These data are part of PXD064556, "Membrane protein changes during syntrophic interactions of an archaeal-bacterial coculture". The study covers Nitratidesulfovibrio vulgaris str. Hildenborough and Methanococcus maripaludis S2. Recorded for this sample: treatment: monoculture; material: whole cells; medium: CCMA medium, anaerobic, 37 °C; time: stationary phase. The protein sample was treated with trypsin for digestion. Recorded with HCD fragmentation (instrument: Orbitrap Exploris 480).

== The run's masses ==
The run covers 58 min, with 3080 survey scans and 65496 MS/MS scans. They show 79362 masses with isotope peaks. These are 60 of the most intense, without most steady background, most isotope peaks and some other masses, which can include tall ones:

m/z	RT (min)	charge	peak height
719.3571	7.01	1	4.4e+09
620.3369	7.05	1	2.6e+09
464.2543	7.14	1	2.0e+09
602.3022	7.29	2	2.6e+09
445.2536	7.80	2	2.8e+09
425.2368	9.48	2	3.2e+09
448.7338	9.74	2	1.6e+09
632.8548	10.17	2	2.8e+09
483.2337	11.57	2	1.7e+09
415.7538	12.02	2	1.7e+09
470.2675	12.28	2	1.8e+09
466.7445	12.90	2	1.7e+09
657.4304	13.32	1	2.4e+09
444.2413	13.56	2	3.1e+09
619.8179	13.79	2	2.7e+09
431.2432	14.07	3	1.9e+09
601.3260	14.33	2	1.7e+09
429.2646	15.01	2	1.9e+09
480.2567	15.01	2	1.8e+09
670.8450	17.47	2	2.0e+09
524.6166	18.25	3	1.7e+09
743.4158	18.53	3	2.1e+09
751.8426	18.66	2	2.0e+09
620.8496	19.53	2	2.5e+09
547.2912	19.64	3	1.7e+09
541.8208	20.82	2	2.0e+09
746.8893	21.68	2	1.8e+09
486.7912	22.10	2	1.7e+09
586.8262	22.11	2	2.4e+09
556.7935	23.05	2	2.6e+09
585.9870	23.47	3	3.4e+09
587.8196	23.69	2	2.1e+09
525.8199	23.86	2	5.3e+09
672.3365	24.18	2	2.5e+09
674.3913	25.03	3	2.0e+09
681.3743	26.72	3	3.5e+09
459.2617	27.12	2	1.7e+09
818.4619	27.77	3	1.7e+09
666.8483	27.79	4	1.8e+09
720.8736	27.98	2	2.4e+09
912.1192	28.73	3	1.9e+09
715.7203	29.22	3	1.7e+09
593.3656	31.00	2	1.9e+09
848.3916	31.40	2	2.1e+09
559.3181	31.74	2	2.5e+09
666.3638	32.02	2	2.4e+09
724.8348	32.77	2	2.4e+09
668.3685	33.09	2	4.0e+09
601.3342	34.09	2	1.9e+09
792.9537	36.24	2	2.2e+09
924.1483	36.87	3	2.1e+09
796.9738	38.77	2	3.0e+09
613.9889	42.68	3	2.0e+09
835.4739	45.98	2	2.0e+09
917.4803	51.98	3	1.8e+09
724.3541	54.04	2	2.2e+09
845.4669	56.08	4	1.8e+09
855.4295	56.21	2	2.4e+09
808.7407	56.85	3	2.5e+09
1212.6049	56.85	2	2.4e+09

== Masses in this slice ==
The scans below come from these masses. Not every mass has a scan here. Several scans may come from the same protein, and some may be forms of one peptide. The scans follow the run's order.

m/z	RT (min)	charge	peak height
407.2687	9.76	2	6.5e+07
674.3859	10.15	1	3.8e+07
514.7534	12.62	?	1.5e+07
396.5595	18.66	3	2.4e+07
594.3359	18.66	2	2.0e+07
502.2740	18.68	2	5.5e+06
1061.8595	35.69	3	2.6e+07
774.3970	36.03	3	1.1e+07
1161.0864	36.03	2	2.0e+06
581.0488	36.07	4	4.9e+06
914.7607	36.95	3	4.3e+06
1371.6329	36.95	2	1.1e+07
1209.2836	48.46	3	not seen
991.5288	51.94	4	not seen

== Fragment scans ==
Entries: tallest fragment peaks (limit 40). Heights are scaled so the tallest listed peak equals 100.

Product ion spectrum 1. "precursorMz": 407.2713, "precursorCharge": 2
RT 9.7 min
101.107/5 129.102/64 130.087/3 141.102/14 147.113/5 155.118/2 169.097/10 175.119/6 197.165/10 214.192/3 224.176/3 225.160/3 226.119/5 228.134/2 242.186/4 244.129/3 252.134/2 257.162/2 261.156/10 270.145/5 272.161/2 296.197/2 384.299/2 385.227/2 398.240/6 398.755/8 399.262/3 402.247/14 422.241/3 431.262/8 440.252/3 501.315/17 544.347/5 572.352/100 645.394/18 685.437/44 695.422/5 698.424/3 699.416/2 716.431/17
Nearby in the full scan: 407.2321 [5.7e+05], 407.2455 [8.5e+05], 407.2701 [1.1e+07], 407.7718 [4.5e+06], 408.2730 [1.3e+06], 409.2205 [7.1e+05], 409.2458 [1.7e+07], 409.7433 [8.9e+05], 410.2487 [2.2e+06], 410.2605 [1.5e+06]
Best candidate: KIAVGAVR
Conf.: 0.99
Lower-ranked matches: none
Identified fragments: 572.352 = y6 | 685.437 = y7 | 501.315 = y5 | 402.247 = y4 | 398.755 = precursor-NH3(2+) | 175.119 = y1 | 101.107 = a1 | 242.186 = b2 | 224.176 = b2-H2O | 214.192 = a2 | 225.160 = b2-NH3 | 257.162 = y2-NH3 | 296.197 = b3-NH3 | 228.134 = AVG internal

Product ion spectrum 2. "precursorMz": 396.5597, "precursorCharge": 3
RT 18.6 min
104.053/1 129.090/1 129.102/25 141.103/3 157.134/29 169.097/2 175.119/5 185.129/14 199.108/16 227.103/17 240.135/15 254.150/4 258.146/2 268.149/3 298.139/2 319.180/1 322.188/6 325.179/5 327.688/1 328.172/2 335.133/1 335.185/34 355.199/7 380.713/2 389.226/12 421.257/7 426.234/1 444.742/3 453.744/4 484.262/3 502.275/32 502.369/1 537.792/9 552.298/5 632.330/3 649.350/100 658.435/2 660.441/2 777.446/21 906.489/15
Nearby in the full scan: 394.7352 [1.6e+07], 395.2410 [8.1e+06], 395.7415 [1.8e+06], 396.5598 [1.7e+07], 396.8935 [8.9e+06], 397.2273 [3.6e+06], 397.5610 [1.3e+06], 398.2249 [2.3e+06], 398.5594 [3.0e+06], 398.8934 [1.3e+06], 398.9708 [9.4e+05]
Best candidate: IAPEKPMVFR
Conf.: 0.99
Lower-ranked matches: none
Identified fragments: 649.350 = y5 | 335.185 = y8(3+) | 502.275 = y8(2+) | 157.134 = a2 | 777.446 = y6 | 227.103 = PE internal | 199.108 = PE-CO internal | 240.135 = EK-H2O internal | 906.489 = y7 | 185.129 = b2 | 389.226 = y6(2+) | 537.792 = y9(2+) | 421.257 = y3 | 355.199 = PEK internal | 322.188 = y2 | 552.298 = y4 | 325.179 = y5(2+) | 175.119 = y1 | 453.744 = y7(2+) | 444.742 = y7-H2O(2+) | 632.330 = y5-NH3 | 141.103 = AP-CO internal | 380.713 = y6-NH3(2+) | 169.097 = AP internal | 258.146 = EK internal | 298.139 = APE internal | 328.172 = PMV internal | 104.053 = M immonium | 426.234 = APEK internal

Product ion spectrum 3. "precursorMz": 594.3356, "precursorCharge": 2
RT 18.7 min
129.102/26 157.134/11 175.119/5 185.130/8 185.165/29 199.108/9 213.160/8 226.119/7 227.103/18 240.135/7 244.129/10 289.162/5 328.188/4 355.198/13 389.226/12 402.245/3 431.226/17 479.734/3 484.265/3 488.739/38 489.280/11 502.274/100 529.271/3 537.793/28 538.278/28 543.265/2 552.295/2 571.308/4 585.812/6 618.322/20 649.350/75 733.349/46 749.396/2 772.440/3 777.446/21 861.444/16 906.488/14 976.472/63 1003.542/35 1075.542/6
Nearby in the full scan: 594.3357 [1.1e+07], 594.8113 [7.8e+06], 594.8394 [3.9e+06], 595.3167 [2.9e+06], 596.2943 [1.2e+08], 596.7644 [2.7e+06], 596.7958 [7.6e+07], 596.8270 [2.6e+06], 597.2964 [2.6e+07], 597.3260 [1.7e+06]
Same neutral mass as scan 2, in a different charge state and at about the same time. Recurring here: scan 2's y1, y4, y5, y6, y6(2+), y7, y8(2+) and y9(2+).
Best candidate: IAPEKPMVFR
Conf.: 0.99
Lower-ranked matches: none
Identified fragments: 502.274 = y8(2+) | 649.350 = y5 | 1003.542 = y8 | 537.793 = y9(2+) | 777.446 = y6 | 227.103 = PE internal | 906.488 = y7 | 355.198 = PEK internal | 389.226 = y6(2+) | 157.134 = a2 | 199.108 = PE-CO internal | 185.130 = b2 | 175.119 = y1 | 749.396 = b7-H2O | 552.295 = y4

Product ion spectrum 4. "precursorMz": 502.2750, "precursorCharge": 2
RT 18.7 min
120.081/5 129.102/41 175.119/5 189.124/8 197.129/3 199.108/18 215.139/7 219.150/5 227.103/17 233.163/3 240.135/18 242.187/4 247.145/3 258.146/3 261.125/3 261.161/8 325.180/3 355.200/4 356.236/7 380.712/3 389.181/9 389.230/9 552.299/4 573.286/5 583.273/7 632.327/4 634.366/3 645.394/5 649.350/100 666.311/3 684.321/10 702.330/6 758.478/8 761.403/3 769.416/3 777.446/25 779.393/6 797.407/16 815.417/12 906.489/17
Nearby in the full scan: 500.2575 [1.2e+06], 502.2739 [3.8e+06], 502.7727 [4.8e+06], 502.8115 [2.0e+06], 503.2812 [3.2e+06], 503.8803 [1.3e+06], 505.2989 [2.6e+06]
Compared with scan 3, the neutral mass is about 184.12 Da lighter. The two peak together, so the shorter may have broken off the longer in the ion source. Recurring here: scan 3's y1, y4, y5, y6, y6(2+) and y7.
Best candidate: PEKPMVFR
Conf.: 0.99
Lower-ranked matches: none
Identified fragments: 649.350 = y5 | 777.446 = y6 | 199.108 = a2 | 240.135 = EK-H2O internal | 906.489 = y7 | 227.103 = b2 | 389.230 = y6(2+) | 219.150 = VF-CO internal | 175.119 = y1 | 120.081 = F immonium | 355.200 = b3 | 552.299 = y4 | 632.327 = y5-NH3 | 325.180 = y5(2+) | 247.145 = VF internal | 380.712 = y6-NH3(2+) | 258.146 = EK internal

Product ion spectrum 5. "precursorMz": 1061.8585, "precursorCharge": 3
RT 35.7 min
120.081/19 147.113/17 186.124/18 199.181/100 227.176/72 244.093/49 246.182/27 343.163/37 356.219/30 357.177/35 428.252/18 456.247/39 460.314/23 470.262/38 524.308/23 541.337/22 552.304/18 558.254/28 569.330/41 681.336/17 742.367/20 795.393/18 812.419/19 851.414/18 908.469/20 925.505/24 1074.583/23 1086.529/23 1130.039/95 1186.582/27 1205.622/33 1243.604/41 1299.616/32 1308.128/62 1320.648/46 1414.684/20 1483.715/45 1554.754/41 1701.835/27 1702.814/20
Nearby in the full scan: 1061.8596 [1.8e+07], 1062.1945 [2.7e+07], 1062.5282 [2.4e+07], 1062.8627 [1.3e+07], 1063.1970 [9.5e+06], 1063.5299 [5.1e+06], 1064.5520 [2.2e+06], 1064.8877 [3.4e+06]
Best candidate: ILENVENISNENLFAYDMNENEKTIVK
Conf.: 0.99
Lower-ranked matches: none
Identified fragments: 199.181 = a2 | 1130.039 = y19(2+) | 227.176 = b2 | 1308.128 = y22(2+) | 244.093 = EN internal | 1320.648 = y11 | 1483.715 = y12 | 569.330 = b5 | 1243.604 = y21(2+) | 1554.754 = y13 | 456.247 = LENV internal | 470.262 = b4 | 343.163 = ENV internal | 357.177 = LEN internal | 1205.622 = y10 | 1299.616 = y22-NH3(2+) | 356.219 = b3 | 1186.582 = y20(2+) | 246.182 = y2 | 1701.835 = y14 | 925.505 = b8 | 1074.583 = y9 | 1086.529 = y18(2+) | 460.314 = y4 | 541.337 = a5 | 742.367 = y12(2+) | 908.469 = b8-NH3 | 1414.684 = y24(2+) | 812.419 = b7 | 120.081 = F immonium | 552.304 = b5-NH3 | 851.414 = y14(2+) | 795.393 = b7-NH3 | 147.113 = y1

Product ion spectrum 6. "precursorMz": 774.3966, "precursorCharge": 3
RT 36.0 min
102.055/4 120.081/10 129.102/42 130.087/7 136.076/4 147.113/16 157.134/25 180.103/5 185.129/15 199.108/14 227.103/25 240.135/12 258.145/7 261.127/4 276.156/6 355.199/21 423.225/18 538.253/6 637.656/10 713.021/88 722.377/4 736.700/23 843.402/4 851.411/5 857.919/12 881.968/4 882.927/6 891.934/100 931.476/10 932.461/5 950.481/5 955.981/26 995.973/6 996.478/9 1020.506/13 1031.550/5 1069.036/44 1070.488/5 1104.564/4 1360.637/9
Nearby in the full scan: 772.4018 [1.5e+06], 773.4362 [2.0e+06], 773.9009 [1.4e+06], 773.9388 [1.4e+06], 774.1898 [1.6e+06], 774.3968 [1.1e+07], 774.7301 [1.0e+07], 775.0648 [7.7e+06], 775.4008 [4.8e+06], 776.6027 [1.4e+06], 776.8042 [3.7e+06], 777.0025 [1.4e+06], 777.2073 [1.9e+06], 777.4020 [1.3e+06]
Compared with scan 2, this peptide measures about 1133.51 Da heavier. The peaks in common include that scan's b2. Shifted by that mass, divided by the ion's charge: that scan's y5(2+) to 891.934 (y14(2+) here), y6(2+) to 955.981 (y15(2+) here), y7(2+) to 1020.506 (y16(2+) here), y8(2+) to 1069.036 (y17(2+) here), y8(3+) to 713.021 (y17(3+) here).
Best candidate: IAPEKPMVFRWDEALDFEK
Conf.: 0.99
Lower-ranked matches: none
Identified fragments: 891.934 = y14(2+) | 713.021 = y17(3+) | 1069.036 = y17(2+) | 129.102 = y1-H2O | 955.981 = y15(2+) | 227.103 = PE internal | 157.134 = a2 | 736.700 = y18(3+) | 355.199 = PEK internal | 423.225 = y3 | 147.113 = y1 | 185.129 = b2 | 199.108 = PE-CO internal | 1020.506 = y16(2+) | 120.081 = F immonium | 258.145 = y2-H2O | 130.087 = y1-NH3 | 276.156 = y2 | 538.253 = y4 | 882.927 = y14-H2O(2+) | 851.411 = y7 | 102.055 = E immonium | 722.377 = y6 | 843.402 = y13(2+)

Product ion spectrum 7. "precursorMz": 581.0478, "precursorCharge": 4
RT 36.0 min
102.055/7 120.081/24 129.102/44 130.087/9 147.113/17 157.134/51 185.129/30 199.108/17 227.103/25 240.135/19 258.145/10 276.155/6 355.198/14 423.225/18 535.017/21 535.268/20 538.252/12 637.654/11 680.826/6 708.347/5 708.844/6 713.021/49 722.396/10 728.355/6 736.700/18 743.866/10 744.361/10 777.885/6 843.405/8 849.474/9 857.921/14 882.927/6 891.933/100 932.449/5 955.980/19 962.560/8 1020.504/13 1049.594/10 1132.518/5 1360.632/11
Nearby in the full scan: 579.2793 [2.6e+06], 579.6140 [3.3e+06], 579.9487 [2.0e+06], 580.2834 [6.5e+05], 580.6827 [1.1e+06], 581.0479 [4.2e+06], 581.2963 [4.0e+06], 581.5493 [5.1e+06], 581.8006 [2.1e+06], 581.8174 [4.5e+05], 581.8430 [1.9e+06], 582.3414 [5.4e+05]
Same neutral mass as scan 6, in a different charge state and at about the same time. Shared peaks include scan 6's y3, y4, y13(2+), y14(2+), y15(2+), y16(2+), y17(3+) and y18(3+).
Best candidate: IAPEKPMVFRWDEALDFEK
Conf.: 0.99
Lower-ranked matches: none
Identified fragments: 891.933 = y14(2+) | 157.134 = a2 | 713.021 = y17(3+) | 129.102 = y1-H2O | 185.129 = b2 | 227.103 = PE internal | 120.081 = F immonium | 535.017 = y17(4+) | 535.268 = y17(4+) isotope | 955.980 = y15(2+) | 736.700 = y18(3+) | 423.225 = y3 | 147.113 = y1 | 199.108 = PE-CO internal | 355.198 = PEK internal | 1020.504 = y16(2+) | 538.252 = y4 | 637.654 = y15(3+) | 258.145 = y2-H2O | 130.087 = y1-NH3 | 843.405 = y13(2+) | 102.055 = E immonium | 777.885 = y12(2+) | 882.927 = y14-H2O(2+) | 728.355 = y11(2+) | 276.155 = y2

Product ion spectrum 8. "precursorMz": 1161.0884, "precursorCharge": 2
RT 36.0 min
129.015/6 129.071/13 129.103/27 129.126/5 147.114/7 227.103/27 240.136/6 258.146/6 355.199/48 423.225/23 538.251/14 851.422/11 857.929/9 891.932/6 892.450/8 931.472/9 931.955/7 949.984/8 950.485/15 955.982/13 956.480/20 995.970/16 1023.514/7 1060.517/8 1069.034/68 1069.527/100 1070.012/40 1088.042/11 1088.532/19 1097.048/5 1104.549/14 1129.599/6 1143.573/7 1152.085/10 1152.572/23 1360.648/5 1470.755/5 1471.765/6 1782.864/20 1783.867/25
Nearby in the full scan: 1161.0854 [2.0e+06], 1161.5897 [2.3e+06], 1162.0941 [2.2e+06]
The same neutral mass as scan 7, in a different charge state and at about the same time. Recurring here: scan 7's y1, y3, y4, y14(2+) and y15(2+).
Best candidate: IAPEKPMVFRWDEALDFEK
Conf.: 0.99
Lower-ranked matches: none
Identified fragments: 1069.527 = y17(2+) isotope | 1069.034 = y17(2+) | 355.199 = PEK internal | 129.103 = y1-H2O | 1783.867 = y14 isotope | 1152.572 = precursor-NH3(2+) | 423.225 = y3 | 1782.864 = y14 | 956.480 = y15(2+) isotope | 950.485 = b16(2+) isotope | 1104.549 = y18(2+) | 538.251 = y4 | 955.982 = y15(2+) | 1088.042 = b18(2+) | 851.422 = y7 | 1152.085 = precursor-H2O(2+) | 1060.517 = y17-NH3(2+) | 949.984 = b16(2+) | 1023.514 = b17(2+) | 147.114 = y1 | 258.146 = y2-H2O | 891.932 = y14(2+) | 1471.765 = b12 isotope | 1470.755 = b12

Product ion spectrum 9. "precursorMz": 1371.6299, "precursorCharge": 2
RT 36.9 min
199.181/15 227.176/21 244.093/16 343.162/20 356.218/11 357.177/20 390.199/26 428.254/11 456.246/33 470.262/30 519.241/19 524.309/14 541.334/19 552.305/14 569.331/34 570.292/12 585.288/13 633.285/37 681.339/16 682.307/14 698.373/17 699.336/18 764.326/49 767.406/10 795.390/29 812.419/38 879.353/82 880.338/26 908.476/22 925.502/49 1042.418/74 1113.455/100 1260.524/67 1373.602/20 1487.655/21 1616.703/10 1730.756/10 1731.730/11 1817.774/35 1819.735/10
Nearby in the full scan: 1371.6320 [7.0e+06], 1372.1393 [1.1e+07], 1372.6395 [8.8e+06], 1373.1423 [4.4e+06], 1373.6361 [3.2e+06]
Against scan 5, the neutral mass is about 441.31 Da lighter. The peaks in common include that scan's b2, b3, b4, b5, b7 and b8. Shifted by that mass: scan 5's y9 to 633.285 (y5 here), y10 to 764.326 (y6 here), y11 to 879.353 (y7 here), y12 to 1042.418 (y8 here), y13 to 1113.455 (y9 here).
Best candidate: ILENVENISNENLFAYDMNENEK
Conf.: 0.99
Lower-ranked matches: none
Identified fragments: 1113.455 = y9 | 879.353 = y7 | 1042.418 = y8 | 1260.524 = y10 | 764.326 = y6 | 925.502 = b8 | 812.419 = b7 | 633.285 = y5 | 1817.774 = y15 | 569.331 = b5 | 456.246 = LENV internal | 470.262 = b4 | 795.390 = b7-NH3 | 390.199 = y3 | 908.476 = b8-NH3 | 227.176 = b2 | 1487.655 = y12 | 1373.602 = y11 | 343.162 = ENV internal | 357.177 = LEN internal | 519.241 = y4 | 541.334 = a5 | 698.373 = b6 | 244.093 = EN internal | 199.181 = a2 | 552.305 = b5-NH3 | 356.218 = b3 | 1616.703 = y13

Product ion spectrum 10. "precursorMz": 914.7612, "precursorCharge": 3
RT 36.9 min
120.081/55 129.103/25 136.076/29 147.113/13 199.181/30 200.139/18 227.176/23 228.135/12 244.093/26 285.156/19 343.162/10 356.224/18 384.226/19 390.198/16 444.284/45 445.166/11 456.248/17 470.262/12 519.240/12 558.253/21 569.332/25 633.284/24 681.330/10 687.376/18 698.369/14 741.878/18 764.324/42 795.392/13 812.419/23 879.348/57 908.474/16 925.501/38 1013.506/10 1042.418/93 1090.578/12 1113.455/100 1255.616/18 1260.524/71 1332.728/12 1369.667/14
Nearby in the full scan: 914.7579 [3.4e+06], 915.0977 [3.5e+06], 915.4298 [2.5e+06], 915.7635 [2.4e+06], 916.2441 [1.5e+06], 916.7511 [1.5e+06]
The same neutral mass as scan 9, in a different charge state and at about the same time. Recurring here: that scan's y3, y4, y5, y6, y7, y8, y9 and y10.
Best candidate: ILENVENISNENLFAYDMNENEK
Conf.: 0.99
Lower-ranked matches: none
Identified fragments: 1113.455 = y9 | 1042.418 = y8 | 1260.524 = y10 | 879.348 = y7 | 120.081 = F immonium | 764.324 = y6 | 925.501 = b8 | 199.181 = a2 | 136.076 = Y immonium | 244.093 = EN internal | 129.103 = y1-H2O | 569.332 = b5 | 633.284 = y5 | 812.419 = b7 | 227.176 = b2 | 356.224 = b3 | 1255.616 = b11 | 200.139 = NI-CO internal | 456.248 = LENV internal | 908.474 = b8-NH3 | 390.198 = y3 | 1369.667 = b12 | 698.369 = b6 | 795.392 = b7-NH3 | 147.113 = y1 | 228.135 = NI internal | 519.240 = y4 | 470.262 = b4 | 445.166 = SNEN internal | 343.162 = ENV internal
Looks chimeric with: AVNVIQNADTIFVPISK [z=2] - 285.156 = b3 | 384.226 = b4 | 444.284 = y4 | 1332.728 = y12

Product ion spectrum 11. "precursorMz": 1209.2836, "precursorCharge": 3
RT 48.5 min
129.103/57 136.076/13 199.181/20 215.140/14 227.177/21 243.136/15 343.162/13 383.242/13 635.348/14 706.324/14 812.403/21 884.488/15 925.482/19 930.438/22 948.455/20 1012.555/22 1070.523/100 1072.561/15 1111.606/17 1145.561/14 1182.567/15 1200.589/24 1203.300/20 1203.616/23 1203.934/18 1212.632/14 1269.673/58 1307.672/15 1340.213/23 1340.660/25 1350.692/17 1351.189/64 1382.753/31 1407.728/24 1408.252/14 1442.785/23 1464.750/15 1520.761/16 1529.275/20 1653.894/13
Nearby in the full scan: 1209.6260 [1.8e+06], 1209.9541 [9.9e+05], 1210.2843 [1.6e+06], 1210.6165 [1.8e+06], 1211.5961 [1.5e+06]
Best candidate: unidentified

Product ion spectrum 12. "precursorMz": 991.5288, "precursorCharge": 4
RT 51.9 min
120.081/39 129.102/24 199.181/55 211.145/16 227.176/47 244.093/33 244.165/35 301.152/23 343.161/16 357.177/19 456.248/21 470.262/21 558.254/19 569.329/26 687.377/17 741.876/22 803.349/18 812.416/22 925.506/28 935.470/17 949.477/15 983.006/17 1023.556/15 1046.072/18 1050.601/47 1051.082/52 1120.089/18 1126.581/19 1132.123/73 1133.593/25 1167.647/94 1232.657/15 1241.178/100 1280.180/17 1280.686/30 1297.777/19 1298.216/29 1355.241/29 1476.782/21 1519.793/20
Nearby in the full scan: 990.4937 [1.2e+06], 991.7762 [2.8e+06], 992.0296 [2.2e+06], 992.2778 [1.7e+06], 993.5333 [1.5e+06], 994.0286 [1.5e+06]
Against scan 5, this peptide measures about 779.53 Da heavier. Shared peaks include scan 5's b2, b4, b5, b7 and b8. Shifted by that mass, divided by the ion's charge: scan 5's y12(2+) to 1132.123 (y19(2+) here), y14(2+) to 1241.178 (y21(2+) here), y19(2+) to 1519.793 (y26(2+) here).
Best candidate: ILENVENISNENLFAYDMNENEKTIVKLLSKLPK
Conf.: 0.90
Lower-ranked matches: none
Identified fragments: 1241.178 = y21(2+) | 1167.647 = y20(2+) | 1132.123 = y19(2+) | 199.181 = a2 | 227.176 = b2 | 1050.601 = y18(2+) | 120.081 = F immonium | 244.165 = y2 | 244.093 = EN internal | 925.506 = b8 | 569.329 = b5 | 129.102 = y1-H2O | 812.416 = b7 | 470.262 = b4 | 456.248 = LENV internal | 1519.793 = y26(2+) | 357.177 = LEN internal | 1126.581 = b10 | 343.161 = ENV internal | 211.145 = LP internal | 1232.657 = y21-NH3(2+)

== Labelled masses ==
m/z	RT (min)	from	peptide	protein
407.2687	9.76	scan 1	KIAVGAVR	argS
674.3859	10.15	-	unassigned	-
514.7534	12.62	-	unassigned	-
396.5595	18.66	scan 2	IAPEKPMVFR	argS
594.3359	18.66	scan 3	IAPEKPMVFR	argS
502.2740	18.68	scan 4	PEKPMVFR	argS
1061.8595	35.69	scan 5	ILENVENISNENLFAYDMNENEKTIVK	argS
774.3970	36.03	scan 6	IAPEKPMVFRWDEALDFEK	argS
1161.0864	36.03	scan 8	IAPEKPMVFRWDEALDFEK	argS
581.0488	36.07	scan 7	IAPEKPMVFRWDEALDFEK	argS
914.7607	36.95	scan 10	ILENVENISNENLFAYDMNENEK	argS
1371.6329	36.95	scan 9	ILENVENISNENLFAYDMNENEK	argS
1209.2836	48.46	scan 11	unassigned	-
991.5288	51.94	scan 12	ILENVENISNENLFAYDMNENEKTIVKLLSKLPK	argS

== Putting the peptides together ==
- Scans 1, 2, 3, 4, 5, 6, 7, 8, 9, 10 and 12: 7 peptides of Arginine--tRNA ligase (argS, Q6LYG5). These scans cover residues 414-421, 427-445 and 461-494 of its 566 residues.